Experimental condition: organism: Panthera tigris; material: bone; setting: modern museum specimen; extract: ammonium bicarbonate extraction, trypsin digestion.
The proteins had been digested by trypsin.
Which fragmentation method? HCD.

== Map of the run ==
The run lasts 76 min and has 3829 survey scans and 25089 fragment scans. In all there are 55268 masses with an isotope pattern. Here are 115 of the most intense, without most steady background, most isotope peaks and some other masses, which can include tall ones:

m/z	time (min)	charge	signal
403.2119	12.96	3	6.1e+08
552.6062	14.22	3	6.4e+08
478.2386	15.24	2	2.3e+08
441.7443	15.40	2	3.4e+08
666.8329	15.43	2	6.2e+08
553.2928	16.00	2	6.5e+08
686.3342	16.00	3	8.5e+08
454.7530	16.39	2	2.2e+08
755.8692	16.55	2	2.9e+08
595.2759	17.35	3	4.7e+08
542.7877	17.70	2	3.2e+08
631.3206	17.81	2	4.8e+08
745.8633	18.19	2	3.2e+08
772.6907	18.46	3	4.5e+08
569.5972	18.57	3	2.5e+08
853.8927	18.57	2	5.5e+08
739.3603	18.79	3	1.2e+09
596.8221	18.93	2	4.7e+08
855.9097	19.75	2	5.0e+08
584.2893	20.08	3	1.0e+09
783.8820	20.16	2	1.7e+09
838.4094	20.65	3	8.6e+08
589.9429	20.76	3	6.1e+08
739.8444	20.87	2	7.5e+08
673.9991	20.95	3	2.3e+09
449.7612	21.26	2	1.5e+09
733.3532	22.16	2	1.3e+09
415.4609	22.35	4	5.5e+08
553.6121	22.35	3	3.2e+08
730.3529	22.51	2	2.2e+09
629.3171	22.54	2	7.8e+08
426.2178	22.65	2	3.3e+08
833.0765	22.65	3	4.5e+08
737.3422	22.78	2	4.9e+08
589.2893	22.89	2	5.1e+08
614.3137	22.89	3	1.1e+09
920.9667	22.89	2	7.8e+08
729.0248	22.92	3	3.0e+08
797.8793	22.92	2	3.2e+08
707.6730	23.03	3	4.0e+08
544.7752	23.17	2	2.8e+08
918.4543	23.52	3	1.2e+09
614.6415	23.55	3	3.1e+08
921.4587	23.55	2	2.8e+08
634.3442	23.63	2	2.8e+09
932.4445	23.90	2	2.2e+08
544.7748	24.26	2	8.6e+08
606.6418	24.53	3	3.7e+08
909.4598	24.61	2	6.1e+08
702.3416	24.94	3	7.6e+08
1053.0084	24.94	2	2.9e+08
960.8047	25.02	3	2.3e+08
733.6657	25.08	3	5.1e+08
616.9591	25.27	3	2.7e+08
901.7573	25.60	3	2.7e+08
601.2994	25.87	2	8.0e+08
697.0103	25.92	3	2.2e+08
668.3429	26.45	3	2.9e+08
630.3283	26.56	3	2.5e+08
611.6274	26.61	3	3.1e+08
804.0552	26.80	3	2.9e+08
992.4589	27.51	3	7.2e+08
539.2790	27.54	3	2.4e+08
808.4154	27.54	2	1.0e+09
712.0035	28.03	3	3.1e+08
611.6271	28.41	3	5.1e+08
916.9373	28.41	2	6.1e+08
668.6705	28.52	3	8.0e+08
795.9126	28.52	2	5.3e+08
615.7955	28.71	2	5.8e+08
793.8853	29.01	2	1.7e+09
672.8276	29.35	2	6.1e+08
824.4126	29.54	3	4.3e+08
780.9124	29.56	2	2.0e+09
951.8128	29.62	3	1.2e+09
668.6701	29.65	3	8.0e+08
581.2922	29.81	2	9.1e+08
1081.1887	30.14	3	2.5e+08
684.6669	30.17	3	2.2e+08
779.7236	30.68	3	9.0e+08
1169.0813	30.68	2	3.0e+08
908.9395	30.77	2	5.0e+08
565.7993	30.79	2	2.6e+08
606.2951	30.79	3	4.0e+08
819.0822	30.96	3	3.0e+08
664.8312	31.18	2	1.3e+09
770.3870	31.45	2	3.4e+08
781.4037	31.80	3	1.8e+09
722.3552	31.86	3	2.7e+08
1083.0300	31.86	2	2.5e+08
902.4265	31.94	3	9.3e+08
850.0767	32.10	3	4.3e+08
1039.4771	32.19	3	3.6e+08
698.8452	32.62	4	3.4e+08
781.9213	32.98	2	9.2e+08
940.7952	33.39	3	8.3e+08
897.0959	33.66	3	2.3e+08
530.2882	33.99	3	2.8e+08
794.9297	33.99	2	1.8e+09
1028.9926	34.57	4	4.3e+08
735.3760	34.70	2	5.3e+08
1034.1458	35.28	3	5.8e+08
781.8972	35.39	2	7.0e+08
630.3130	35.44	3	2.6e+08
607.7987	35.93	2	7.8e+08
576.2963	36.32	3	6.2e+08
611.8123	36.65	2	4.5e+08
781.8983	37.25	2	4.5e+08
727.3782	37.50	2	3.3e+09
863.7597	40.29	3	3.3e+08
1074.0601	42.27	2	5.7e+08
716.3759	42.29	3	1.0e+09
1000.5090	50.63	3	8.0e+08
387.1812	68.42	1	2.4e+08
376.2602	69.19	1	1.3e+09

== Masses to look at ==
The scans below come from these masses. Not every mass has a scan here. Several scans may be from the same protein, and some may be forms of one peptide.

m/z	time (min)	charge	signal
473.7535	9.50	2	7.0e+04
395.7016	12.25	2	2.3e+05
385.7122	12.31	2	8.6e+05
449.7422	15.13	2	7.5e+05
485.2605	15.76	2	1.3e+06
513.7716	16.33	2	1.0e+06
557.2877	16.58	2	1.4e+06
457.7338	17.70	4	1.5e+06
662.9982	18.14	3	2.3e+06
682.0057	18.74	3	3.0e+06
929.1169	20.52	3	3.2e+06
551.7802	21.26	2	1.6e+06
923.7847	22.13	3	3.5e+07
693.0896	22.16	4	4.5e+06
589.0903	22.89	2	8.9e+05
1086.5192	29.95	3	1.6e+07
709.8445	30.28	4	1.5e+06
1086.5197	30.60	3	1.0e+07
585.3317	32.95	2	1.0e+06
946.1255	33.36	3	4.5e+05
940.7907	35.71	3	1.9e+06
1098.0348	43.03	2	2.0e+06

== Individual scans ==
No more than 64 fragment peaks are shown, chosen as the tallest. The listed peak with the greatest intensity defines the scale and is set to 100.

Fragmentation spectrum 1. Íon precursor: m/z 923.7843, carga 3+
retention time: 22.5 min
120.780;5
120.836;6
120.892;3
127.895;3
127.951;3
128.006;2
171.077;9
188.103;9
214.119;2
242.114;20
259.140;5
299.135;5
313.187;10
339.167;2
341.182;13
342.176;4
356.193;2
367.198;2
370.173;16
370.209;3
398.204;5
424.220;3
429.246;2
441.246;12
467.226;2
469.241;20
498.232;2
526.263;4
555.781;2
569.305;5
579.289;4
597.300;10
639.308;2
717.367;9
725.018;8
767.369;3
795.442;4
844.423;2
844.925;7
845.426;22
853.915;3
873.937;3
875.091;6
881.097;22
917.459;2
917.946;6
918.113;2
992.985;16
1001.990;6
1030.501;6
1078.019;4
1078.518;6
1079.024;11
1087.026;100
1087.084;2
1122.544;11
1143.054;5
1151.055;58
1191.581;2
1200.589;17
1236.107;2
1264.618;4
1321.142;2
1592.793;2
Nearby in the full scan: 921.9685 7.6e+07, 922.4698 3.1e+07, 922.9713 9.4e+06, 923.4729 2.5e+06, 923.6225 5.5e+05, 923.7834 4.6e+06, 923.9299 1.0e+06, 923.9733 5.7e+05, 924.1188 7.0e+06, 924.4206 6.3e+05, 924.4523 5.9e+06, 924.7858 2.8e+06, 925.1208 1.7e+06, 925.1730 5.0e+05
Best hit: GAP[+15.9949]GAVGAP[+15.9949]GPAGATGDRGEAGPAGP[+15.9949]AGPAGPR
Certainty: 0.10
Runners-up: GAP[+15.9949]GAVGAP[+15.9949]GPAGATGDRGEAGPAGPAGP[+15.9949]AGPR (prob. 0.10); GAP[+15.9949]GAVGAP[+15.9949]GPAGATGDRGEAGPAGPAGPAGP[+15.9949]R (prob. 0.10); GAP[+15.9949]GAVGAP[+15.9949]GPAGATGDRGEAGP[+15.9949]AGPAGPAGPR (prob. 0.10)
The peaks do not settle the modification site.
Peak assignments under the best match: 717.367 y16^2+, 853.915 y19^2+, 917.946 y21^2+, 1001.990 y23^2+, 1030.501 y24^2+, 1087.026 y25^2+, 1122.544 y26^2+, 1151.055 y27^2+, 1200.589 y28^2+, 1236.107 y29^2+, 1264.618 y30^2+, 1321.142 y31^2+, 881.097 y31^3+, 242.114 b3, 299.135 b4, 370.173 b5, 469.241 b6, 526.263 b7, 597.300 b8, 767.369 b10, 992.985 y23-H2O^2+, 1078.019 y25-H2O^2+, 1078.518 y25-NH3^2+, 1191.581 y28-H2O^2+, 579.289 b8-H2O, 214.119 a3, 342.176 a5, 441.246 a6, 569.305 a8, 918.113 prec-NH3^3+, 171.077 internal P[+15.9949]G, 339.167 internal AP[+15.9949]GP, 341.182 internal P[+15.9949]GAV, 398.204 internal P[+15.9949]GAVG, 467.226 internal P[+15.9949]GPAGA, 1079.024 y25-NH3^2+ isotope

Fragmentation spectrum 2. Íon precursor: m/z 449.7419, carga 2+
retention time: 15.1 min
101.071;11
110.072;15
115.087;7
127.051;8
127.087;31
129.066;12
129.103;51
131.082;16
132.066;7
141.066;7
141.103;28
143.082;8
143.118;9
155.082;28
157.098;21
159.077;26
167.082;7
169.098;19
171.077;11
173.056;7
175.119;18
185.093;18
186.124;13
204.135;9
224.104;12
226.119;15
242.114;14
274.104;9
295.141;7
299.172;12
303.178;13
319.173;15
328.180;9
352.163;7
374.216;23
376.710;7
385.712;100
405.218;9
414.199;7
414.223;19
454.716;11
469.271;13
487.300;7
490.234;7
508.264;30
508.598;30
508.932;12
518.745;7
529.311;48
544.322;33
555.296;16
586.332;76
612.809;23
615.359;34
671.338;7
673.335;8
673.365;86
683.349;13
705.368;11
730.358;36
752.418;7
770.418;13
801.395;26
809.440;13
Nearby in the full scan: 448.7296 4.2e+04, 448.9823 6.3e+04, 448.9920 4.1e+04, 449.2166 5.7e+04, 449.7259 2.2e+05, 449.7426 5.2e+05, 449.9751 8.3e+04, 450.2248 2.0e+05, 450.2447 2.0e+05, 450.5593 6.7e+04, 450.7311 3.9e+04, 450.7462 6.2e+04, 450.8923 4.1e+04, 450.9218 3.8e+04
Best hit: AGPSGPIGSR
Certainty: 0.99
Runners-up: n/a
Peak assignments: 175.119 y1, 319.173 y3, 529.311 y5, 586.332 y6, 673.365 y7, 770.418 y8, 385.712 y8^2+, 414.223 y9^2+, 129.066 b2, 226.119 b3, 328.180 y7-H2O^2+, 376.710 y8-H2O^2+, 405.218 y9-H2O^2+, 295.141 b4-H2O, 352.163 b5-H2O, 101.071 a2, 224.104 internal GPS-H2O, 242.114 internal GPS

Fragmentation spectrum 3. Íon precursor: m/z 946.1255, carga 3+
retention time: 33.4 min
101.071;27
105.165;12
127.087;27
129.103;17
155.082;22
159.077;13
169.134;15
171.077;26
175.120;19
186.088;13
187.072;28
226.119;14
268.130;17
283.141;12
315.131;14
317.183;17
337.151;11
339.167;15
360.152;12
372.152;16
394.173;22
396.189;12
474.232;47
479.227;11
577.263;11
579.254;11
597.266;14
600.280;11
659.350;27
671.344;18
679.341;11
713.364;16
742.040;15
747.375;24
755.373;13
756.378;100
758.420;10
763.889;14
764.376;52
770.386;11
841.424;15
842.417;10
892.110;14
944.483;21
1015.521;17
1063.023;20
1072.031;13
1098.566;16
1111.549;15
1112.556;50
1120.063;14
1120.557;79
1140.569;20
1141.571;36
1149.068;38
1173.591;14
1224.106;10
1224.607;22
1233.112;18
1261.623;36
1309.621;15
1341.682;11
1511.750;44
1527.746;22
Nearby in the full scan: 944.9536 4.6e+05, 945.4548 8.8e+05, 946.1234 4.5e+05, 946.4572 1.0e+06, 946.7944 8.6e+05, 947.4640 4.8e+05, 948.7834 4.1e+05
Best hit: GEQGPAGP[+15.9949]P[+15.9949]GFQGLP[+15.9949]GPAGTAGEVGKP[+15.9949]GER
Certainty: 0.30
Runners-up: GEQGPAGPP[+15.9949]GFQGLP[+15.9949]GP[+15.9949]AGTAGEVGKP[+15.9949]GER (prob. 0.05)
The peaks do not settle the modification site.
Peak assignments under the best match: 175.120 y1, 474.232 y4, 659.350 y6, 758.420 y7, 944.483 y9, 1015.521 y10, 1173.591 y12, 1341.682 y14, 671.344 y14^2+, 1511.750 y16, 756.378 y16^2+, 841.424 y18^2+, 1120.557 y23^2+, 1149.068 y24^2+, 1233.112 y26^2+, 1261.623 y27^2+, 187.072 b2, 315.131 b3, 372.152 b4, 597.266 b7, 1098.566 y11-H2O, 747.375 y16-H2O^2+, 1111.549 y23-H2O^2+, 1224.106 y26-H2O^2+, 1224.607 y26-NH3^2+, 579.254 b7-H2O, 159.077 a2, 127.087 internal GP-CO, 155.082 internal GP, 171.077 internal GP[+15.9949], 186.088 internal QG, 226.119 internal GPA, 268.130 internal P[+15.9949]GP, 283.141 internal QGP, 339.167 internal PAGP[+15.9949], 396.189 internal P[+15.9949]GPAG, 101.071 immonium Q

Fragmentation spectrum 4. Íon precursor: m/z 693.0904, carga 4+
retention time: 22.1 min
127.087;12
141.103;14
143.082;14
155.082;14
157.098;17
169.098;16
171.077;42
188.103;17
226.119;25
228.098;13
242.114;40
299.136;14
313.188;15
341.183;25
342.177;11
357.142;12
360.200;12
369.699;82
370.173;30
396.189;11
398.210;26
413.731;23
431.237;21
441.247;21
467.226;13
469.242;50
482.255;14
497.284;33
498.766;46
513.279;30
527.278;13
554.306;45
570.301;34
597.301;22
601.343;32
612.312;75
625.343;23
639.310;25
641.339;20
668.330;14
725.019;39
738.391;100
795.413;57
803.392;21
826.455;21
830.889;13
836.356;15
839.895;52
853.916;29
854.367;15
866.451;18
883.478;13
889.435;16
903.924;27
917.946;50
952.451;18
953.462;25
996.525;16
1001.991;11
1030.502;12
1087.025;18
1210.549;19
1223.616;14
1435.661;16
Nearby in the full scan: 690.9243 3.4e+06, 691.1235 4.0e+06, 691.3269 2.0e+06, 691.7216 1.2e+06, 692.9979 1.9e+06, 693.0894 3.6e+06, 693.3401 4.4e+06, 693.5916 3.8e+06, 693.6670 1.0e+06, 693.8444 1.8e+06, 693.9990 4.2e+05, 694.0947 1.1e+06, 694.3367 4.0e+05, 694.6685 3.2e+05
Best hit: GAP[+15.9949]GAVGAP[+15.9949]GPAGATGDRGEAGPAGP[+15.9949]AGPAGPR
Certainty: 0.35
Runners-up: GAP[+15.9949]GAVGAP[+15.9949]GPAGATGDRGEAGPAGPAGP[+15.9949]AGPR (prob. 0.20); GAP[+15.9949]GAVGAP[+15.9949]GPAGATGDRGEAGPAGPAGPAGP[+15.9949]R (prob. 0.20)
The peaks do not settle the modification site.
Peak assignments under the best match: 497.284 y5, 554.306 y6, 625.343 y7, 738.391 y8, 369.699 y8^2+, 795.413 y9, 398.210 y9^2+, 866.451 y10, 482.255 y11^2+, 639.310 y15^2+, 803.392 y18^2+, 853.916 y19^2+, 889.435 y20^2+, 917.946 y21^2+, 953.462 y22^2+, 1001.991 y23^2+, 668.330 y23^3+, 1030.502 y24^2+, 1087.025 y25^2+, 725.019 y25^3+, 242.114 b3, 299.136 b4, 370.173 b5, 469.242 b6, 597.301 b8, 839.895 b20^2+, 903.924 b22^2+, 952.451 b23^2+, 830.889 b20-H2O^2+, 342.177 a5, 441.247 a6, 127.087 internal GP-CO, 141.103 internal PA-CO, 143.082 internal P[+15.9949]G-CO, 155.082 internal GP, 157.098 internal VG, 169.098 internal PA, 171.077 internal P[+15.9949]G, 226.119 internal GPA, 341.183 internal P[+15.9949]GAV, 396.189 internal P[+15.9949]GPAG, 467.226 internal P[+15.9949]GPAGA

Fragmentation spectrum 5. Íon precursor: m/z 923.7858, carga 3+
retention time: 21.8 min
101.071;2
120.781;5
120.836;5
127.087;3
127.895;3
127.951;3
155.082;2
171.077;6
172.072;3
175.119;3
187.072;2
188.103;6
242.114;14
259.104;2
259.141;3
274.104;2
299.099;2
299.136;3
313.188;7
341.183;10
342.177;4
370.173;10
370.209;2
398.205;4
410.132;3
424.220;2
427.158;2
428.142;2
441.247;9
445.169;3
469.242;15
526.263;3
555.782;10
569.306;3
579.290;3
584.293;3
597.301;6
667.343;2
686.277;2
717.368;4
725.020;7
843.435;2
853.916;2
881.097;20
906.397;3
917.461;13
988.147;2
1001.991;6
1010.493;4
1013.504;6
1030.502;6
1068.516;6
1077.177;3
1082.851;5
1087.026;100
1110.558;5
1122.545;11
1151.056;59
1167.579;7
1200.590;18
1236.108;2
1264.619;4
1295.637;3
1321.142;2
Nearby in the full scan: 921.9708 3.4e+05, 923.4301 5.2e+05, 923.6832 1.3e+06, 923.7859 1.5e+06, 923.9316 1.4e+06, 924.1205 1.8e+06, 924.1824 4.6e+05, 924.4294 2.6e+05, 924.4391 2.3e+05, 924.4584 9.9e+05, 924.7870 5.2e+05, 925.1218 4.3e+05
Best hit: GAP[+15.9949]GAVGAP[+15.9949]GPAGATGDRGEAGPAGP[+15.9949]AGPAGPR
Certainty: 0.10
Runners-up: GAP[+15.9949]GAVGAP[+15.9949]GPAGATGDRGEAGPAGPAGP[+15.9949]AGPR (prob. 0.10); GAP[+15.9949]GAVGAP[+15.9949]GPAGATGDRGEAGPAGPAGPAGP[+15.9949]R (prob. 0.10); GAP[+15.9949]GAVGAP[+15.9949]GPAGATGDRGEAGP[+15.9949]AGPAGPAGPR (prob. 0.10)
The peaks do not settle the modification site.
Peak assignments under the best match: 175.119 y1, 717.368 y16^2+, 853.916 y19^2+, 1001.991 y23^2+, 1030.502 y24^2+, 1087.026 y25^2+, 1122.545 y26^2+, 1151.056 y27^2+, 1200.590 y28^2+, 1236.108 y29^2+, 1264.619 y30^2+, 1321.142 y31^2+, 881.097 y31^3+, 242.114 b3, 299.136 b4, 370.173 b5, 469.242 b6, 526.263 b7, 597.301 b8, 579.290 b8-H2O, 101.071 a2, 342.177 a5, 441.247 a6, 569.306 a8, 127.087 internal GP-CO, 155.082 internal GP, 171.077 internal P[+15.9949]G, 187.072 internal GE, 274.104 internal TGD, 341.183 internal P[+15.9949]GAV, 398.205 internal P[+15.9949]GAVG

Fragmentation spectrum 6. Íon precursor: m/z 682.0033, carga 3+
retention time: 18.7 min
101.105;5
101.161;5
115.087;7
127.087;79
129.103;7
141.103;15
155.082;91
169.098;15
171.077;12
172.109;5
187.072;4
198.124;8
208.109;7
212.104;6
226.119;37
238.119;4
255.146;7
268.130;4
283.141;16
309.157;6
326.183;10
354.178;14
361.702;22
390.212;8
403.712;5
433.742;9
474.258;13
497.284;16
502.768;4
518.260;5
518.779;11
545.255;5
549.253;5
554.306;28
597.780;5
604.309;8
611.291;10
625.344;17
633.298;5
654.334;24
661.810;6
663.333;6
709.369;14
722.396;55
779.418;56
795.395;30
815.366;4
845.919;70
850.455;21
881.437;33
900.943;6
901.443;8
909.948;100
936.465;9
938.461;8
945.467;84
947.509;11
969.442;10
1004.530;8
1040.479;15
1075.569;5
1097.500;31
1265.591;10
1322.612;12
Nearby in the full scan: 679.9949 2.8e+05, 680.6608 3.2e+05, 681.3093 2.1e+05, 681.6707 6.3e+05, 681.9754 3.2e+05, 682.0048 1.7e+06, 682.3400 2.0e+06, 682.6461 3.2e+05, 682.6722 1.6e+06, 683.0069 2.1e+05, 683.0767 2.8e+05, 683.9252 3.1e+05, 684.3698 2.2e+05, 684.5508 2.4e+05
Best hit: GPAGATGDRGEAGPAGPAGPAGPR
Certainty: 0.99
Runners-up: n/a
Peak assignments: 497.284 y5, 554.306 y6, 625.344 y7, 722.396 y8, 361.702 y8^2+, 779.418 y9, 390.212 y9^2+, 850.455 y10, 947.509 y11, 474.258 y11^2+, 1004.530 y12, 502.768 y12^2+, 1075.569 y13, 709.369 y16^2+, 795.395 y18^2+, 845.919 y19^2+, 881.437 y20^2+, 909.948 y21^2+, 945.467 y22^2+, 155.082 b2, 226.119 b3, 283.141 b4, 354.178 b5, 969.442 b11, 1040.479 b12, 1097.500 b13, 549.253 b13^2+, 597.780 b14^2+, 1265.591 b15, 633.298 b15^2+, 1322.612 b16, 661.810 b16^2+, 255.146 y2-NH3, 900.943 y21-H2O^2+, 901.443 y21-NH3^2+, 936.465 y22-H2O^2+, 208.109 b3-H2O, 127.087 a2, 198.124 a3, 326.183 a5, 141.103 internal PA-CO, 169.098 internal PA, 187.072 internal GE

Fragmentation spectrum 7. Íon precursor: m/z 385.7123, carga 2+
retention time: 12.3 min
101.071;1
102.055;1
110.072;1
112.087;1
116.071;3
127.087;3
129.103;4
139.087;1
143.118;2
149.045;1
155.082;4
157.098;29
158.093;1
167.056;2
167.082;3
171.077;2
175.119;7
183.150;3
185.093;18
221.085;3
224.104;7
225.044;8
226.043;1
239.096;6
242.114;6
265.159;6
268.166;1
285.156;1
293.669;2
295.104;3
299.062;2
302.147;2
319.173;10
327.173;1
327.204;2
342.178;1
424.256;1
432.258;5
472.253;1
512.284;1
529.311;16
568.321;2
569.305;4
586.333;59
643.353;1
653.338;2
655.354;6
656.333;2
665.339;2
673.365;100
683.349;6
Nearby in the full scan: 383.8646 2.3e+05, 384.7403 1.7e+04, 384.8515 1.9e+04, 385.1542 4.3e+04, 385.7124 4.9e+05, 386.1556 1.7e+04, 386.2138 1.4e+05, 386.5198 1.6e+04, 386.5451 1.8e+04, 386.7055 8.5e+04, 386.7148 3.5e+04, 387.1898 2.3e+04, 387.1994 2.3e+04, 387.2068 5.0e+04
Relative to scan 2, the neutral mass is about 128.06 Da lighter. The peaks in common include scan 2's y1, y3, y5, y6 and y7.
Best hit: PSGPIGSR
Certainty: 0.99
Runners-up: n/a
Peak assignments: 175.119 y1, 319.173 y3, 432.258 y4, 529.311 y5, 265.159 y5^2+, 586.333 y6, 293.669 y6^2+, 673.365 y7, 185.093 b2, 242.114 b3, 158.093 y1-NH3, 302.147 y3-NH3, 512.284 y5-NH3, 568.321 y6-H2O, 569.305 y6-NH3, 285.156 y6-NH3^2+, 655.354 y7-H2O, 656.333 y7-NH3, 167.082 b2-H2O, 224.104 b3-H2O, 157.098 a2, 127.087 internal GP-CO, 155.082 internal GP, 268.166 internal GPI, 112.087 immonium R-NH3

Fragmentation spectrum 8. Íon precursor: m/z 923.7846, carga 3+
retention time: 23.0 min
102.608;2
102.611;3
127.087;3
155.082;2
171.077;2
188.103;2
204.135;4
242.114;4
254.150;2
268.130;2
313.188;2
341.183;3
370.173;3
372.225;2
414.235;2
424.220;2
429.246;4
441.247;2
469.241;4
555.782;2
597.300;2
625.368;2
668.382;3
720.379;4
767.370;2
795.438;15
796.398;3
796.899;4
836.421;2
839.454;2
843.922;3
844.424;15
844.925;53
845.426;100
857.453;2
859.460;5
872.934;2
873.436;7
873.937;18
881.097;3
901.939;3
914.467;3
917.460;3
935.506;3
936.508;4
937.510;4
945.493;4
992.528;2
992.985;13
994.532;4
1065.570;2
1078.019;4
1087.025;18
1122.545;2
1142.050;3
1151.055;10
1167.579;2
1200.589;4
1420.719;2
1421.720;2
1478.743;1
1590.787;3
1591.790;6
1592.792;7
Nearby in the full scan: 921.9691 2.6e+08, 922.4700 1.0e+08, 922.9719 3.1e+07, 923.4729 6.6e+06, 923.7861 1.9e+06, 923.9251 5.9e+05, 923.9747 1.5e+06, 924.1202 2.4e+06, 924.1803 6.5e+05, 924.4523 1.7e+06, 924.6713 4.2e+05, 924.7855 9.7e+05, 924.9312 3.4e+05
Best hit: GAP[+15.9949]GAVGAP[+15.9949]GPAGATGDRGEAGPAGPAGPAGP[+15.9949]R
Certainty: 0.10
Runners-up: GAP[+15.9949]GAVGAP[+15.9949]GPAGATGDRGEAGPAGPAGP[+15.9949]AGPR (prob. 0.10); GAP[+15.9949]GAVGAP[+15.9949]GPAGATGDRGEAGPAGP[+15.9949]AGPAGPR (prob. 0.10)
The peaks do not settle the modification site.
Peak assignments under the best match: 1087.025 y25^2+, 1122.545 y26^2+, 1151.055 y27^2+, 1200.589 y28^2+, 881.097 y31^3+, 242.114 b3, 370.173 b5, 469.241 b6, 597.300 b8, 767.370 b10, 992.985 y23-H2O^2+, 1078.019 y25-H2O^2+, 1142.050 y27-H2O^2+, 441.247 a6, 268.130 internal P[+15.9949]GP, 341.183 internal P[+15.9949]GAV

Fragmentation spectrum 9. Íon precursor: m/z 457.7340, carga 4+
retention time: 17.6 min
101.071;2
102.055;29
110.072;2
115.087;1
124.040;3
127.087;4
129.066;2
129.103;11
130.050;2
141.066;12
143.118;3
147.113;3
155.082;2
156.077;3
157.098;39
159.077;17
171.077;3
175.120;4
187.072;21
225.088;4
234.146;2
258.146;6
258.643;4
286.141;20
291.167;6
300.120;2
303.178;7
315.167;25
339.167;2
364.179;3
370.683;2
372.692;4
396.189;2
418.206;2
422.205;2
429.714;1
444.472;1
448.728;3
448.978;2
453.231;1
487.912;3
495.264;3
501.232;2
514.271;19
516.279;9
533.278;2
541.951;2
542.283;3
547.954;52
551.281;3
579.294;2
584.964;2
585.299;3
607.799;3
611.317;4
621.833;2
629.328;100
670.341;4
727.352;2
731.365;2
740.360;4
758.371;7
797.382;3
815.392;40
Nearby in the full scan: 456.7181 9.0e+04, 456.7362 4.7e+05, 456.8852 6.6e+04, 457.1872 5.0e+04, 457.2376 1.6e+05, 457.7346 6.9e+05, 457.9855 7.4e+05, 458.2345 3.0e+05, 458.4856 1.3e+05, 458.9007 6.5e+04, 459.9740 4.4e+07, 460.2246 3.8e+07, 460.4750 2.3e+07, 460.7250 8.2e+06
Best hit: GETGLRGEIGNP[+15.9949]GRDGAR
Certainty: 0.70
Runners-up: n/a
Peak assignments: 175.120 y1, 303.178 y3, 418.206 y4, 372.692 y7^2+, 429.714 y8^2+, 579.294 y11^2+, 607.799 y12^2+, 495.264 y14^3+, 514.271 y15^3+, 547.954 y16^3+, 187.072 b2, 727.352 y7-NH3, 364.179 y7-NH3^2+, 448.728 b9-NH3^2+, 159.077 a2, 453.231 prec-H2O^4+, 102.055 immonium E

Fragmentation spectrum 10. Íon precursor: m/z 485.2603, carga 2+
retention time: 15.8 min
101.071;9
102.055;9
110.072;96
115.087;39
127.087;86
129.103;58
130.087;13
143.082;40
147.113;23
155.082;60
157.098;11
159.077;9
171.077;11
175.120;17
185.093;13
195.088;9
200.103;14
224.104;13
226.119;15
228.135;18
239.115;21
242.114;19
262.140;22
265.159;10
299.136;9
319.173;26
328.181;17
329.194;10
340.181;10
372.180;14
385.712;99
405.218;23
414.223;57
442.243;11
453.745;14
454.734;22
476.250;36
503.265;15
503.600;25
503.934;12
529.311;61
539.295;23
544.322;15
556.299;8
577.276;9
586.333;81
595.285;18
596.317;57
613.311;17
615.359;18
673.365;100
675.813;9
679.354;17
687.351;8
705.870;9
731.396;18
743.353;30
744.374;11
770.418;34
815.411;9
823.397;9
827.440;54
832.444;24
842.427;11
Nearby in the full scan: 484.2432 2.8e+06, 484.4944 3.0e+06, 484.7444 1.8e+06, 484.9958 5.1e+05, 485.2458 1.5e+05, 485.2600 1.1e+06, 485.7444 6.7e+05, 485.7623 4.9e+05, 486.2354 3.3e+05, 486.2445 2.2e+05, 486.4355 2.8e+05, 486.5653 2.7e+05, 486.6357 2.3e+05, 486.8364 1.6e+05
Against scan 2, the neutral mass is about 71.04 Da heavier. Shared peaks include scan 2's y1, y3, y5, y6, y7, y8, y8^2+ and y9^2+. Shifted by that mass: that scan's b2 to 200.103 (b3 here).
Best hit: AAGPSGPIGSR
Certainty: 0.99
Runners-up: n/a
Peak assignments: 175.120 y1, 319.173 y3, 529.311 y5, 265.159 y5^2+, 586.333 y6, 673.365 y7, 770.418 y8, 385.712 y8^2+, 827.440 y9, 414.223 y9^2+, 143.082 b2, 200.103 b3, 328.181 y7-H2O^2+, 405.218 y9-H2O^2+, 115.087 a2, 127.087 internal GP-CO, 155.082 internal GP, 157.098 internal PS-CO, 185.093 internal PS, 224.104 internal GPS-H2O, 226.119 internal AGP, 242.114 internal GPS, 299.136 internal GPSG

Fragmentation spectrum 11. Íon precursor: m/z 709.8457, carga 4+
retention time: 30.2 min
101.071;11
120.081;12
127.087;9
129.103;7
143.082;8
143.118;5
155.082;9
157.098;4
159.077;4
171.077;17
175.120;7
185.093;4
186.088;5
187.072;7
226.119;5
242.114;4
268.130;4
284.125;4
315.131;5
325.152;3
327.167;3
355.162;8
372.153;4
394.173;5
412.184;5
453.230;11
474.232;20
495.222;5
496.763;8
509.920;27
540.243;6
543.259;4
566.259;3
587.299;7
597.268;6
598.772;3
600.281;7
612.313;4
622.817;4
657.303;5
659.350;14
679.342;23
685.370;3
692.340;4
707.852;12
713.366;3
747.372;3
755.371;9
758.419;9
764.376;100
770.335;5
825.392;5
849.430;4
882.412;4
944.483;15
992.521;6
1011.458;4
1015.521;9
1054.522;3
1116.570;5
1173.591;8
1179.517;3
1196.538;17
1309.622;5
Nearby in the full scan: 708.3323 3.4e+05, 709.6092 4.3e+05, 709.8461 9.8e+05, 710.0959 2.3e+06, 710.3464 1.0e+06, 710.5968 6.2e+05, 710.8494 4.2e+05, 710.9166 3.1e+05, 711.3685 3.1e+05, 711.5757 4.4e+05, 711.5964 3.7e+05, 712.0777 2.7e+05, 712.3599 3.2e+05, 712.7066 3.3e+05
Best hit: GEQGPAGPP[+15.9949]GFQGLP[+15.9949]GP[+15.9949]AGTAGEVGKP[+15.9949]GER
Certainty: 0.65
Runners-up: n/a
Peak assignments: 175.120 y1, 474.232 y4, 659.350 y6, 758.419 y7, 944.483 y9, 1015.521 y10, 1116.570 y11, 1173.591 y12, 587.299 y12^2+, 622.817 y13^2+, 679.342 y14^2+, 453.230 y14^3+, 707.852 y15^2+, 764.376 y16^2+, 509.920 y16^3+, 849.430 y18^2+, 747.372 y23^3+, 187.072 b2, 315.131 b3, 372.153 b4, 540.243 b6, 597.268 b7, 1011.458 b11, 1196.538 b13, 1309.622 b14, 755.371 y16-H2O^2+, 1179.517 b13-NH3, 159.077 a2, 127.087 internal GP-CO, 129.103 internal VG-CO, 143.082 internal P[+15.9949]G-CO, 155.082 internal GP, 157.098 internal VG, 171.077 internal P[+15.9949]G, 185.093 internal P[+15.9949]A, 186.088 internal QG, 226.119 internal GPA, 242.114 internal GP[+15.9949]A, 268.130 internal GPP[+15.9949], 284.125 internal P[+15.9949]GP[+15.9949], 325.152 internal GPP[+15.9949]G, 355.162 internal P[+15.9949]GP[+15.9949]A, 412.184 internal EQGP, 543.259 internal PP[+15.9949]GFQ, 600.281 internal PP[+15.9949]GFQG, 101.071 immonium Q, 120.081 immonium F

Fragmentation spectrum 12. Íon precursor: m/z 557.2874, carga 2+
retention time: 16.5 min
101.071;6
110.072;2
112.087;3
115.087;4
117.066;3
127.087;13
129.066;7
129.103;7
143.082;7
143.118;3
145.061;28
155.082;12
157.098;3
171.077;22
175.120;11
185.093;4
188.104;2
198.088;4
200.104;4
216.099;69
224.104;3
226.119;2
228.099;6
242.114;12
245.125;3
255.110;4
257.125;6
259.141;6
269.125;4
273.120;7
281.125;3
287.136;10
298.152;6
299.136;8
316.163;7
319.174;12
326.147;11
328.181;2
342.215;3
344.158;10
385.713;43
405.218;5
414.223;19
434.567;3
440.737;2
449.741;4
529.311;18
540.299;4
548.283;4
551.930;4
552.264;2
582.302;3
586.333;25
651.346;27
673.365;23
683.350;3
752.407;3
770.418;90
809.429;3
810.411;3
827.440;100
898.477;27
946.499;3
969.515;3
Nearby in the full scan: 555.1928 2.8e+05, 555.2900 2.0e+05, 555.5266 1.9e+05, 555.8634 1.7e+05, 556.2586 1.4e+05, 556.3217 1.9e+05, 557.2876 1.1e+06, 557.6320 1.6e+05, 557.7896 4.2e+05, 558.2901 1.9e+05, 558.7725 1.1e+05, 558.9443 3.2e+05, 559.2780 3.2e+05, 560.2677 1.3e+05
Relative to scan 10, this peptide measures about 144.05 Da heavier. Recurring here: that scan's y3, y5, y6, y7, y8, y8^2+, y9 and y9^2+. Shifted by that mass: scan 10's b2 to 287.136 (b4 here), b3 to 344.158 (b5 here).
Best hit: SGAAGPSGPIGSR
Certainty: 0.99
Runners-up: n/a
Peak assignments: 175.120 y1, 319.174 y3, 529.311 y5, 586.333 y6, 673.365 y7, 770.418 y8, 385.713 y8^2+, 827.440 y9, 414.223 y9^2+, 898.477 y10, 449.741 y10^2+, 969.515 y11, 145.061 b2, 216.099 b3, 287.136 b4, 344.158 b5, 245.125 y2-NH3, 328.181 y7-H2O^2+, 752.407 y8-H2O, 809.429 y9-H2O, 810.411 y9-NH3, 405.218 y9-H2O^2+, 440.737 y10-H2O^2+, 198.088 b3-H2O, 269.125 b4-H2O, 326.147 b5-H2O, 117.066 a2, 188.104 a3, 259.141 a4, 316.163 a5, 548.283 prec-H2O^2+, 101.071 internal GA-CO, 115.087 internal AA-CO, 127.087 internal GP-CO, 129.066 internal GA, 143.082 internal AA, 155.082 internal GP, 157.098 internal PS-CO, 185.093 internal PS, 200.104 internal GAA, 224.104 internal GPS-H2O, 226.119 internal AGP, 242.114 internal GPS, 257.125 internal GAAG, 299.136 internal GPSG, 112.087 immonium R-NH3

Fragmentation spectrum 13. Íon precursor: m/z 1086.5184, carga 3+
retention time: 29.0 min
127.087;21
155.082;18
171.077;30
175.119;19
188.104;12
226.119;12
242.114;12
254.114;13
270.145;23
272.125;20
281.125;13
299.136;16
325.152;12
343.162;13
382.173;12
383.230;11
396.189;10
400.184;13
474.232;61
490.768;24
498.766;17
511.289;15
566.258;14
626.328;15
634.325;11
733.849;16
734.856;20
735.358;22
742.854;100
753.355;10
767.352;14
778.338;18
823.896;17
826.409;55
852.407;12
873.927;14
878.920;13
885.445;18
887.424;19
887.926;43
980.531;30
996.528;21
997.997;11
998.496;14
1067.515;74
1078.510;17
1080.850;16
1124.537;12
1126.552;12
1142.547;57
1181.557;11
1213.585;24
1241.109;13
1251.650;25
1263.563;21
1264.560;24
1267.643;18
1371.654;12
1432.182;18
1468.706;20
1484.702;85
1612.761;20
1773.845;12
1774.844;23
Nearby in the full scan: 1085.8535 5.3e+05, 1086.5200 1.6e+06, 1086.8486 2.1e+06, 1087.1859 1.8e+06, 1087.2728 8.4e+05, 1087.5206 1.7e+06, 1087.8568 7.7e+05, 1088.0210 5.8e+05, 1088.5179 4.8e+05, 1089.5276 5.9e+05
Best hit: GPSGPP[+15.9949]GPDGNKGEP[+15.9949]GVLGAP[+15.9949]GTAGP[+15.9949]SGPSGLP[+15.9949]GER
Certainty: 0.35
Runners-up: n/a
Peak assignments: 175.119 y1, 474.232 y4, 885.445 y9, 1142.547 y12, 1213.585 y13, 1371.654 y15, 1484.702 y16, 742.854 y16^2+, 1612.761 y18, 997.997 y22^2+, 155.082 b2, 242.114 b3, 299.136 b4, 396.189 b5, 566.258 b7, 778.338 b9, 1263.563 b14, 1773.845 b20, 887.424 b20^2+, 626.328 y6-H2O, 1067.515 y11-H2O, 1124.537 y12-H2O, 733.849 y16-H2O^2+, 281.125 b4-H2O, 878.920 b20-NH3^2+, 1078.510 b25-NH3^2+, 127.087 a2, 1080.850 prec-NH3^3+, 171.077 internal P[+15.9949]G, 254.114 internal P[+15.9949]GT-H2O, 270.145 internal P[+15.9949]GV, 272.125 internal P[+15.9949]GT, 325.152 internal GPP[+15.9949]G, 343.162 internal AP[+15.9949]GT, 383.230 internal P[+15.9949]GVL, 400.184 internal P[+15.9949]GTAG, 511.289 internal P[+15.9949]GVLGA, 998.496 y22^2+ isotope, 1264.560 b14 isotope, 1774.844 b20 isotope

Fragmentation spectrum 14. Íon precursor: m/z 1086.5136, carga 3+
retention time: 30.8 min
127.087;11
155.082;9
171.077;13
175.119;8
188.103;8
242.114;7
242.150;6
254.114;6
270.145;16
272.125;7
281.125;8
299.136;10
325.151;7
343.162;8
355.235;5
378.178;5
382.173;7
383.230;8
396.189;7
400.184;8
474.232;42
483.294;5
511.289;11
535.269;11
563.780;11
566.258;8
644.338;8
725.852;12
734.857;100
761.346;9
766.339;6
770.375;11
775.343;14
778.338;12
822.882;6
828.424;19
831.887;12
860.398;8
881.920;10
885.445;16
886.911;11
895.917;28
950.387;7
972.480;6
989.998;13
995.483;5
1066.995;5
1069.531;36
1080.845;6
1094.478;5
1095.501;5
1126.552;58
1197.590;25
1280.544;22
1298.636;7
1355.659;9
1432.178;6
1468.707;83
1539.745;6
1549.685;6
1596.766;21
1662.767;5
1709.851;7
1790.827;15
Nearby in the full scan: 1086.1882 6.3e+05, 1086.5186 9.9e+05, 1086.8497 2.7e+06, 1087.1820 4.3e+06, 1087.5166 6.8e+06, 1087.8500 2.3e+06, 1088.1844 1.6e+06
Best hit: GPSGPP[+15.9949]GP[+15.9949]DGNKGEP[+15.9949]GVLGAP[+15.9949]GTAGPSGPSGLP[+15.9949]GER
Certainty: 0.65
Runners-up: n/a
Peak assignments: 175.119 y1, 474.232 y4, 644.338 y6, 828.424 y8, 885.445 y9, 972.480 y10, 1069.531 y11, 535.269 y11^2+, 1126.552 y12, 563.780 y12^2+, 1197.590 y13, 1298.636 y14, 1355.659 y15, 1468.707 y16, 734.857 y16^2+, 1539.745 y17, 770.375 y17^2+, 1596.766 y18, 1709.851 y19, 989.998 y22^2+, 155.082 b2, 242.114 b3, 299.136 b4, 396.189 b5, 566.258 b7, 725.852 y16-H2O^2+, 281.125 b4-H2O, 378.178 b5-H2O, 766.339 b17-NH3^2+, 822.882 b18-NH3^2+, 886.911 b20-NH3^2+, 127.087 a2, 1080.845 prec-NH3^3+, 171.077 internal P[+15.9949]G, 242.150 internal LGA, 254.114 internal P[+15.9949]GT-H2O, 270.145 internal P[+15.9949]GV, 272.125 internal P[+15.9949]GT, 325.151 internal GPP[+15.9949]G, 343.162 internal AP[+15.9949]GT, 383.230 internal P[+15.9949]GVL, 400.184 internal P[+15.9949]GTAG, 511.289 internal P[+15.9949]GVLGA

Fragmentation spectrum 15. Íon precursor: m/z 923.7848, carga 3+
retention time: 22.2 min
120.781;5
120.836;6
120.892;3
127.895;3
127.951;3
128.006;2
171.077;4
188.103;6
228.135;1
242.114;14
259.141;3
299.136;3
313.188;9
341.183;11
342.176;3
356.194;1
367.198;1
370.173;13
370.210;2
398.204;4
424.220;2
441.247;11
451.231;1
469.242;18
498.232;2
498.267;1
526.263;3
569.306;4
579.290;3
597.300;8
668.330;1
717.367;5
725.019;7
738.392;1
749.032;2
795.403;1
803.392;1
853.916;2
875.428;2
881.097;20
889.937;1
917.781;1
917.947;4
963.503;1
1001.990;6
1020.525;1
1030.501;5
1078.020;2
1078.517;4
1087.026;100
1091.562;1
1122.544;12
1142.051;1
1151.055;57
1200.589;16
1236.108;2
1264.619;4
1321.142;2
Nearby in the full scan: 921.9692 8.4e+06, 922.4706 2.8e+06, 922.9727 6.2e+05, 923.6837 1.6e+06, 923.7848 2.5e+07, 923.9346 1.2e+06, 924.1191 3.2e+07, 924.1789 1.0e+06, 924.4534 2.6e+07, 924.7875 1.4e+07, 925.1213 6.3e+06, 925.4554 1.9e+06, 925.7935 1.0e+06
Best hit: GAP[+15.9949]GAVGAP[+15.9949]GPAGATGDRGEAGPAGPAGP[+15.9949]AGPR
Certainty: 0.25
Runners-up: GAP[+15.9949]GAVGAP[+15.9949]GPAGATGDRGEAGPAGPAGPAGP[+15.9949]R (prob. 0.25); GAP[+15.9949]GAVGAP[+15.9949]GPAGATGDRGEAGPAGP[+15.9949]AGPAGPR (prob. 0.25)
The peaks do not settle the modification site.
Peak assignments under the best match: 738.392 y8, 963.503 y11, 1020.525 y12, 1091.562 y13, 717.367 y16^2+, 803.392 y18^2+, 853.916 y19^2+, 917.947 y21^2+, 1001.990 y23^2+, 1030.501 y24^2+, 1087.026 y25^2+, 1122.544 y26^2+, 1151.055 y27^2+, 1200.589 y28^2+, 1236.108 y29^2+, 1264.619 y30^2+, 1321.142 y31^2+, 881.097 y31^3+, 242.114 b3, 299.136 b4, 370.173 b5, 469.242 b6, 526.263 b7, 597.300 b8, 1078.020 y25-H2O^2+, 1078.517 y25-NH3^2+, 1142.051 y27-H2O^2+, 451.231 b6-H2O, 579.290 b8-H2O, 342.176 a5, 441.247 a6, 498.267 a7, 569.306 a8, 917.781 prec-H2O^3+, 171.077 internal P[+15.9949]G, 228.135 internal GAV, 341.183 internal P[+15.9949]GAV, 398.204 internal P[+15.9949]GAVG

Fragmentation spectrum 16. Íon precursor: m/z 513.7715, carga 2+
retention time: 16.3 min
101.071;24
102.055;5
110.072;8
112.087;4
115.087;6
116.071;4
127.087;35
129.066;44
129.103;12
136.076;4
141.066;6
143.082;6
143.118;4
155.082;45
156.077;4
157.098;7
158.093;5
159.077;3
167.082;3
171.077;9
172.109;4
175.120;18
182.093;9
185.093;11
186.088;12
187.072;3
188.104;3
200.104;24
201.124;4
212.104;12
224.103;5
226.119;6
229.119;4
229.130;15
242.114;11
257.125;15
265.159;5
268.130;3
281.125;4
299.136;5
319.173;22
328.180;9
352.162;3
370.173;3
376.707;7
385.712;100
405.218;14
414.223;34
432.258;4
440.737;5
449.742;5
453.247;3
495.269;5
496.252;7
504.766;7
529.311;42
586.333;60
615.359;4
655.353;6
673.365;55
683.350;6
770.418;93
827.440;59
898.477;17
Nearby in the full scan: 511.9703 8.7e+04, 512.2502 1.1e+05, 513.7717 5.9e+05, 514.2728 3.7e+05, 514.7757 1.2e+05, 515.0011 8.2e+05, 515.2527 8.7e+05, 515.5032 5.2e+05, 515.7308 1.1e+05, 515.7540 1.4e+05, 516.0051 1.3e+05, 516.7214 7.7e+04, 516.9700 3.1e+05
Compared with scan 10, this peptide measures about 57.02 Da heavier. Shared peaks include that scan's y3, y5, y6, y7, y8, y8^2+, y9 and y9^2+. Shifted by that mass: scan 10's b2 to 200.104 (b3 here), b3 to 257.125 (b4 here).
Best hit: GAAGPSGPIGSR
Certainty: 0.99
Runners-up: n/a
Peak assignments: 175.120 y1, 319.173 y3, 432.258 y4, 529.311 y5, 586.333 y6, 673.365 y7, 770.418 y8, 385.712 y8^2+, 827.440 y9, 414.223 y9^2+, 898.477 y10, 449.742 y10^2+, 129.066 b2, 200.104 b3, 257.125 b4, 158.093 y1-NH3, 655.353 y7-H2O, 328.180 y7-H2O^2+, 376.707 y8-H2O^2+, 405.218 y9-H2O^2+, 440.737 y10-H2O^2+, 182.093 b3-H2O, 101.071 a2, 172.109 a3, 229.130 a4, 504.766 prec-H2O^2+, 115.087 internal AA-CO, 127.087 internal GP-CO, 143.082 internal AA, 155.082 internal GP, 157.098 internal PS-CO, 167.082 internal PS-H2O, 185.093 internal PS, 224.103 internal GPS-H2O, 226.119 internal AGP, 242.114 internal GPS, 299.136 internal GPSG, 112.087 immonium R-NH3

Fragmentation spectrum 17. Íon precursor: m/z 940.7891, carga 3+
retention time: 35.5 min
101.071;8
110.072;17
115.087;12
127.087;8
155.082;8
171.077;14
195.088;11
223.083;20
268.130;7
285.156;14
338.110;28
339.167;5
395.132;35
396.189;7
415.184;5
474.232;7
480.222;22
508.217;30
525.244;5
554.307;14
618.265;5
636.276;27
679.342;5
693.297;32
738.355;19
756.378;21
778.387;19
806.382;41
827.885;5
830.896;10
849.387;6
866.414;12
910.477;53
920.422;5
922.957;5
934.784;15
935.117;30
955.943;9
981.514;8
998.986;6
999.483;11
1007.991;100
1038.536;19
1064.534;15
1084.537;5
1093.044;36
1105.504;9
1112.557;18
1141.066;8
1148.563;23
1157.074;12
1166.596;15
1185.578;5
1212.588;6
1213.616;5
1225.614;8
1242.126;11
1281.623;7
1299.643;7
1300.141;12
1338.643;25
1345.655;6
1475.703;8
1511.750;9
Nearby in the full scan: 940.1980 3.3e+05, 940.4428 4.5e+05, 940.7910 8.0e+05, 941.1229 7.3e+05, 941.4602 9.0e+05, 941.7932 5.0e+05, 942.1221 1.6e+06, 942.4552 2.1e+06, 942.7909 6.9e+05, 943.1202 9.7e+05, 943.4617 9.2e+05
Best hit: GEQGPAGPP[+15.9949]GFQGLP[+15.9949]GPAGTAGEVGKP[+15.9949]GER
Certainty: 0.20
Runners-up: GEQGPAGPP[+15.9949]GFQGLPGP[+15.9949]AGTAGEVGKP[+15.9949]GER (prob. 0.15)
The peaks do not settle the modification site.
Peak assignments under the best match: 474.232 y4, 1511.750 y16, 756.378 y16^2+, 1112.557 y23^2+, 1141.066 y24^2+, 998.986 y21-NH3^2+, 934.784 prec-H2O^3+, 935.117 prec-NH3^3+, 101.071 immonium Q, 999.483 y21-NH3^2+ isotope

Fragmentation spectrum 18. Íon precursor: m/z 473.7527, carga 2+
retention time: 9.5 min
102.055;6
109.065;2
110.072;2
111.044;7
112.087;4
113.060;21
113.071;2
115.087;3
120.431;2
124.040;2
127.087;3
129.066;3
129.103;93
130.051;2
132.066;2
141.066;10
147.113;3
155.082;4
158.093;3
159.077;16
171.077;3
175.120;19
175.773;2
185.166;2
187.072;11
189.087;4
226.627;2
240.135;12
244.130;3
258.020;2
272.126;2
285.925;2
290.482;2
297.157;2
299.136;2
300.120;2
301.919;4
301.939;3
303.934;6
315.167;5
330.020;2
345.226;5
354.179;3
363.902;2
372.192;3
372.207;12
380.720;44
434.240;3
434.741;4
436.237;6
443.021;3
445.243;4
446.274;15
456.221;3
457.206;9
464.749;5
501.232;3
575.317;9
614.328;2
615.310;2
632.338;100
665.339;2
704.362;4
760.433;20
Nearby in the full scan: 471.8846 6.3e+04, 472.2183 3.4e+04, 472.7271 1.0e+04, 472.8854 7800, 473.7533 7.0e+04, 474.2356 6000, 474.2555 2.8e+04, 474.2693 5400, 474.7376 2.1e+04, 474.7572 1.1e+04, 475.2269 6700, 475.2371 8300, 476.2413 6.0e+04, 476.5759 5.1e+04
Best hit: GEKGETGLR
Certainty: 0.99
Runners-up: n/a
Peak assignments: 175.120 y1, 345.226 y3, 446.274 y4, 575.317 y5, 632.338 y6, 760.433 y7, 380.720 y7^2+, 445.243 y8^2+, 187.072 b2, 315.167 b3, 372.192 b4, 501.232 b5, 158.093 y1-NH3, 614.328 y6-H2O, 615.310 y6-NH3, 372.207 y7-NH3^2+, 436.237 y8-H2O^2+, 297.157 b3-H2O, 354.179 b4-H2O, 159.077 a2, 464.749 prec-H2O^2+, 102.055 immonium E, 112.087 immonium R-NH3

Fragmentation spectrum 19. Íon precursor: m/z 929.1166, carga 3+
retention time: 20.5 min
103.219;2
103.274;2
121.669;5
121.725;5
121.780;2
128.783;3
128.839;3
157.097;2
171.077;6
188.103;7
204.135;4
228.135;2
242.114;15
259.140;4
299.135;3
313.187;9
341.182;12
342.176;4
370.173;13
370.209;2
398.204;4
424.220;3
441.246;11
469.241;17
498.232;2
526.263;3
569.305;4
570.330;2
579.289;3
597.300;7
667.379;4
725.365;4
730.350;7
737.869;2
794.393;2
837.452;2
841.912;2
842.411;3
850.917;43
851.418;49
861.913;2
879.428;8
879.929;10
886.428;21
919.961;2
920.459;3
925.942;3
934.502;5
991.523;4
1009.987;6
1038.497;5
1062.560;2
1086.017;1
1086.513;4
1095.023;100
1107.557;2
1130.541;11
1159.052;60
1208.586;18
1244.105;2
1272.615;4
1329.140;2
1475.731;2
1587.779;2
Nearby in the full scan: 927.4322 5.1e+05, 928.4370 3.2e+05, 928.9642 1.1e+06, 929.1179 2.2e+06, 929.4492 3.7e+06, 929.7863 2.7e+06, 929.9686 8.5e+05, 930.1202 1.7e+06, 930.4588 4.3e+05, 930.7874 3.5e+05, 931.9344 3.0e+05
Best hit: GAP[+15.9949]GAVGAP[+15.9949]GPAGATGDRGEAGPAGPAGP[+15.9949]AGP[+15.9949]R
Certainty: 0.05
Runners-up: GAP[+15.9949]GAVGAP[+15.9949]GPAGATGDRGEAGPAGP[+15.9949]AGP[+15.9949]AGPR (prob. 0.05); GAP[+15.9949]GAVGAP[+15.9949]GPAGATGDRGEAGPAGP[+15.9949]AGPAGP[+15.9949]R (prob. 0.05); GAP[+15.9949]GAVGAP[+15.9949]GPAGATGDRGEAGP[+15.9949]AGP[+15.9949]AGPAGPR (prob. 0.05)
The peaks do not settle the modification site.
Peak assignments under the best match: 1107.557 y13, 725.365 y16^2+, 861.913 y19^2+, 925.942 y21^2+, 1009.987 y23^2+, 1038.497 y24^2+, 1095.023 y25^2+, 1130.541 y26^2+, 1159.052 y27^2+, 1208.586 y28^2+, 1244.105 y29^2+, 1272.615 y30^2+, 1329.140 y31^2+, 886.428 y31^3+, 242.114 b3, 299.135 b4, 370.173 b5, 469.241 b6, 526.263 b7, 597.300 b8, 1086.017 y25-H2O^2+, 1086.513 y25-NH3^2+, 579.289 b8-H2O, 342.176 a5, 441.246 a6, 569.305 a8, 157.097 internal VG, 171.077 internal P[+15.9949]G, 228.135 internal GAV, 341.182 internal P[+15.9949]GAV, 398.204 internal P[+15.9949]GAVG

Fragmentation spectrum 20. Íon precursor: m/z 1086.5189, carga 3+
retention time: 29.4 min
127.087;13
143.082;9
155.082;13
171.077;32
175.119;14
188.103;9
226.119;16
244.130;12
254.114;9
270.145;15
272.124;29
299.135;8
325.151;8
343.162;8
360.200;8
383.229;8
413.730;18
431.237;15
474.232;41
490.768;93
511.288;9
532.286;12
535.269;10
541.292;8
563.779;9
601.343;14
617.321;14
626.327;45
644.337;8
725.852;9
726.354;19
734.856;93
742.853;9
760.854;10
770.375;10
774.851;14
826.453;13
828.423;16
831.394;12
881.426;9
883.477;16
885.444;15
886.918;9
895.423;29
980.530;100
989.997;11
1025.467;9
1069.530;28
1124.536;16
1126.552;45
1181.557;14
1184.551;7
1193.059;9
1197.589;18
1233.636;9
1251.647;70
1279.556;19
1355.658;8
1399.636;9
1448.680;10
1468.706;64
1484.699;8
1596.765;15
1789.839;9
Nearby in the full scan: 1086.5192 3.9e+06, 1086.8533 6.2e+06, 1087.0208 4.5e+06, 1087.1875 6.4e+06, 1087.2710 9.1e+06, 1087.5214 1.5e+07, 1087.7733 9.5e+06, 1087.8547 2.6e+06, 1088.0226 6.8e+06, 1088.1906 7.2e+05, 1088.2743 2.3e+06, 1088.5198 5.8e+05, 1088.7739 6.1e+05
Best hit: GPSGP[+15.9949]P[+15.9949]GPDGNKGEP[+15.9949]GVLGAP[+15.9949]GTAGPSGPSGLP[+15.9949]GER
Certainty: 0.15
Runners-up: GPSGPP[+15.9949]GP[+15.9949]DGNKGEP[+15.9949]GVLGAP[+15.9949]GTAGPSGPSGLP[+15.9949]GER (prob. 0.15)
The peaks do not settle the modification site.
Peak assignments under the best match: 175.119 y1, 474.232 y4, 644.337 y6, 828.423 y8, 885.444 y9, 1069.530 y11, 535.269 y11^2+, 1126.552 y12, 563.779 y12^2+, 1197.589 y13, 1355.658 y15, 1468.706 y16, 734.856 y16^2+, 770.375 y17^2+, 1596.765 y18, 989.997 y22^2+, 155.082 b2, 299.135 b4, 1279.556 b14, 774.851 b17^2+, 831.394 b18^2+, 1789.839 b20, 895.423 b20^2+, 626.327 y6-H2O, 725.852 y16-H2O^2+, 886.918 b20-NH3^2+, 127.087 a2, 143.082 internal GP[+15.9949]-CO, 171.077 internal GP[+15.9949], 226.119 internal AGP, 254.114 internal P[+15.9949]GT-H2O, 270.145 internal P[+15.9949]GV, 272.124 internal P[+15.9949]GT, 343.162 internal AP[+15.9949]GT, 383.229 internal P[+15.9949]GVL, 511.288 internal P[+15.9949]GVLGA

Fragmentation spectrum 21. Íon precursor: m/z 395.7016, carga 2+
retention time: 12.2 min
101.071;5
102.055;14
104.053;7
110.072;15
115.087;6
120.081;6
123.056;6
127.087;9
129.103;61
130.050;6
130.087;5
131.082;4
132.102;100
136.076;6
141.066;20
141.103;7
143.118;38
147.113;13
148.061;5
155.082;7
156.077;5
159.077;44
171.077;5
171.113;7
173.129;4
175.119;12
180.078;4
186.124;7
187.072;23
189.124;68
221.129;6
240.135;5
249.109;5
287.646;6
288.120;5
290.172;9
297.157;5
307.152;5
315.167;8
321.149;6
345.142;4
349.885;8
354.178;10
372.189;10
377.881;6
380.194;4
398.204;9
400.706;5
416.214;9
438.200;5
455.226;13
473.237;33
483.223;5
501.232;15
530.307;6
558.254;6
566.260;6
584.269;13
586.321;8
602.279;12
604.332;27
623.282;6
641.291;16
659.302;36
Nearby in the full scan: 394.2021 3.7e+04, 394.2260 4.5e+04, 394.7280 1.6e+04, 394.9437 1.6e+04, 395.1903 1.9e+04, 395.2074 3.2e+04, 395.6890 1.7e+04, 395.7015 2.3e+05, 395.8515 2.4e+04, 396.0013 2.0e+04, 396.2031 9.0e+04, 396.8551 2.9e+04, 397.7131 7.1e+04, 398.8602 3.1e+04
Compared with scan 18, this peptide measures about 156.10 Da lighter. Recurring here: scan 18's b2, b3, b4 and b5. Moved by the same mass: scan 18's y3 to 189.124 (y2 here), y4 to 290.172 (y3 here), y7 to 604.332 (y6 here).
Best hit: GEKGETGL
Certainty: 0.99
Runners-up: n/a
Peak assignments: 132.102 y1, 189.124 y2, 290.172 y3, 604.332 y6, 187.072 b2, 315.167 b3, 372.189 b4, 501.232 b5, 602.279 b6, 659.302 b7, 171.113 y2-H2O, 586.321 y6-H2O, 297.157 b3-H2O, 354.178 b4-H2O, 483.223 b5-H2O, 584.269 b6-H2O, 641.291 b7-H2O, 321.149 b7-H2O^2+, 159.077 a2, 473.237 a5, 186.124 internal KG, 288.120 internal GET, 345.142 internal GETG, 416.214 internal KGET, 102.055 immonium E

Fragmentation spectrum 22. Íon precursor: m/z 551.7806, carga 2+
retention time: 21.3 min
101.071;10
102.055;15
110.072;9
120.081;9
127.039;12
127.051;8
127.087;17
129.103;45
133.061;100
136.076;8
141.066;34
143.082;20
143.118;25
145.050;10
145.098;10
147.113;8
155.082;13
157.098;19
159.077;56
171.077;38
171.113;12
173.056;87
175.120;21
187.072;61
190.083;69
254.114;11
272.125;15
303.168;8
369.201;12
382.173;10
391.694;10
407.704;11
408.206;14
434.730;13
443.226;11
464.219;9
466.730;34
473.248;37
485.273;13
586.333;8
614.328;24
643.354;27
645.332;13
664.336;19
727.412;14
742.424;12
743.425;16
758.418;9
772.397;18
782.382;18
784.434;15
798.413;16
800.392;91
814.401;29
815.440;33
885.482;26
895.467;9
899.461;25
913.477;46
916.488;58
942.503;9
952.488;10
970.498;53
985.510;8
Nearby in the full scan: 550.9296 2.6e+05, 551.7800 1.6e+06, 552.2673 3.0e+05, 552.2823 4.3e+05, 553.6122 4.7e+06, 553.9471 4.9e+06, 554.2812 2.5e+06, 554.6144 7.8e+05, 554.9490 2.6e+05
Best hit: GETGLRGEIGN
Certainty: 0.99
Runners-up: n/a
Peak assignments: 133.061 y1, 190.083 y2, 303.168 y3, 645.332 y6, 758.418 y7, 815.440 y8, 916.488 y9, 187.072 b2, 614.328 b6, 800.392 b8, 913.477 b9, 970.498 b10, 173.056 y2-NH3, 798.413 y8-NH3, 899.461 y9-NH3, 782.382 b8-H2O, 391.694 b8-H2O^2+, 895.467 b9-H2O, 952.488 b10-H2O, 159.077 a2, 586.333 a6, 772.397 a8, 885.482 a9, 942.503 a10, 143.118 internal GL-CO, 171.113 internal GL, 102.055 immonium E

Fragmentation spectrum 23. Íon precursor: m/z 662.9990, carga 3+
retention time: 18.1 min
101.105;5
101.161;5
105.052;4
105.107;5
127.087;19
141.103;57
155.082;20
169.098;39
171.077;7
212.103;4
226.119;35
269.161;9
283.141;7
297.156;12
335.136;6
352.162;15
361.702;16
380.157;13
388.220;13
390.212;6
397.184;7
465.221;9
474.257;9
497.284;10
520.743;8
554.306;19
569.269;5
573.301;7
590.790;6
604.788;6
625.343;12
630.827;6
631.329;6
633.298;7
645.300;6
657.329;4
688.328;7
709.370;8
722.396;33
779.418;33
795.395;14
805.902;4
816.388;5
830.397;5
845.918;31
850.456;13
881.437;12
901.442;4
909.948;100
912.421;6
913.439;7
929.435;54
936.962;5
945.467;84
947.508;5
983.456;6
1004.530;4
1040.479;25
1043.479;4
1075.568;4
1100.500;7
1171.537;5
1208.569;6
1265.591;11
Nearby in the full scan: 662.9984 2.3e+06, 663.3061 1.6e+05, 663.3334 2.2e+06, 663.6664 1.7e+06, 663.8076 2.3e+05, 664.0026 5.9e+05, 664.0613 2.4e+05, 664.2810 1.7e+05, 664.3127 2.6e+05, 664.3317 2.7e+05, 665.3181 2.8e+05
Relative to scan 6, the neutral mass is about 57.01 Da lighter. The peaks in common include scan 6's y12, y13, y16^2+, y18^2+, y19^2+, y20^2+, y21^2+ and y22^2+. Shifted by that mass, divided by the ion's charge: that scan's b5 to 297.156 (b4 here), b11 to 912.421 (b10 here), b12 to 983.456 (b11 here), b13 to 1040.479 (b12 here), b13^2+ to 520.743 (b12^2+ here).
Best hit: PAGATGDRGEAGPAGPAGPAGPR
Certainty: 0.99
Runners-up: n/a
Peak assignments: 497.284 y5, 554.306 y6, 625.343 y7, 722.396 y8, 361.702 y8^2+, 779.418 y9, 390.212 y9^2+, 850.456 y10, 947.508 y11, 474.257 y11^2+, 1004.530 y12, 1075.568 y13, 709.370 y16^2+, 795.395 y18^2+, 845.918 y19^2+, 881.437 y20^2+, 909.948 y21^2+, 945.467 y22^2+, 169.098 b2, 226.119 b3, 297.156 b4, 912.421 b10, 983.456 b11, 1040.479 b12, 520.743 b12^2+, 569.269 b13^2+, 1208.569 b14, 604.788 b14^2+, 1265.591 b15, 633.298 b15^2+, 901.442 y21-NH3^2+, 936.962 y22-NH3^2+, 141.103 a2, 269.161 a4, 657.329 prec-NH3^3+, 127.087 internal GP-CO, 155.082 internal GP, 283.141 internal GPAG

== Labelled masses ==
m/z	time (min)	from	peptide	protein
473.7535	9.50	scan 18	GEKGETGLR	COL1A2
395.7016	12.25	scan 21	GEKGETGL	COL1A2
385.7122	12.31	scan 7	PSGPIGSR	COL1A2
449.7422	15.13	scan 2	AGPSGPIGSR	COL1A2
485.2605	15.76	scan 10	AAGPSGPIGSR	COL1A2
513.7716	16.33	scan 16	GAAGPSGPIGSR	COL1A2
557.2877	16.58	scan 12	SGAAGPSGPIGSR	COL1A2
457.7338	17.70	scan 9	GETGLRGEIGNP[+15.9949]GRDGAR (uncertain)	COL1A2, if the peptide is right
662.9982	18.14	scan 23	PAGATGDRGEAGPAGPAGPAGPR	COL1A2
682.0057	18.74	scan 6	GPAGATGDRGEAGPAGPAGPAGPR	COL1A2
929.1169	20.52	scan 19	GAP[+15.9949]GAVGAP[+15.9949]GPAGATGDRGEAGPAGPAGP[+15.9949]AGP[+15.9949]R (only a guess)	COL1A2, if the peptide is right
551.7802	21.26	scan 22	GETGLRGEIGN	COL1A2
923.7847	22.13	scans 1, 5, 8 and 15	GAP[+15.9949]GAVGAP[+15.9949]GPAGATGDRGEAGPAGPAGP[+15.9949]AGPR (only a guess)	COL1A2, if the peptide is right
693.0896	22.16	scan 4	GAP[+15.9949]GAVGAP[+15.9949]GPAGATGDRGEAGPAGP[+15.9949]AGPAGPR (only a guess)	COL1A2, if the peptide is right
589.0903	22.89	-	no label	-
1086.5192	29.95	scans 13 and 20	GPSGPP[+15.9949]GPDGNKGEP[+15.9949]GVLGAP[+15.9949]GTAGP[+15.9949]SGPSGLP[+15.9949]GER (only a guess)	COL1A2, if the peptide is right
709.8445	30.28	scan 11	GEQGPAGPP[+15.9949]GFQGLP[+15.9949]GP[+15.9949]AGTAGEVGKP[+15.9949]GER (uncertain)	COL1A2, if the peptide is right
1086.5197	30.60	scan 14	GPSGPP[+15.9949]GP[+15.9949]DGNKGEP[+15.9949]GVLGAP[+15.9949]GTAGPSGPSGLP[+15.9949]GER (uncertain)	COL1A2, if the peptide is right
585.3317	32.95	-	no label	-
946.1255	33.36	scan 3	GEQGPAGP[+15.9949]P[+15.9949]GFQGLP[+15.9949]GPAGTAGEVGKP[+15.9949]GER (only a guess)	COL1A2, if the peptide is right
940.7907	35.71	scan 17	GEQGPAGPP[+15.9949]GFQGLP[+15.9949]GPAGTAGEVGKP[+15.9949]GER (only a guess)	COL1A2, if the peptide is right
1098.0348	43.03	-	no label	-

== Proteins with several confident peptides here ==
- Scans 2, 6, 7, 10, 12, 16, 18, 21, 22 and 23: 10 peptides of Collagen type I alpha 2 chain (COL1A2, A0A8C8XMR9, Panthera leo). These scans cover residues 598-610, 656-669 and 686-709 of its 1367 residues. Scans 1, 3, 4, 5, 8, 9, 11, 13, 14, 15, 17, 19 and 20 may belong here too.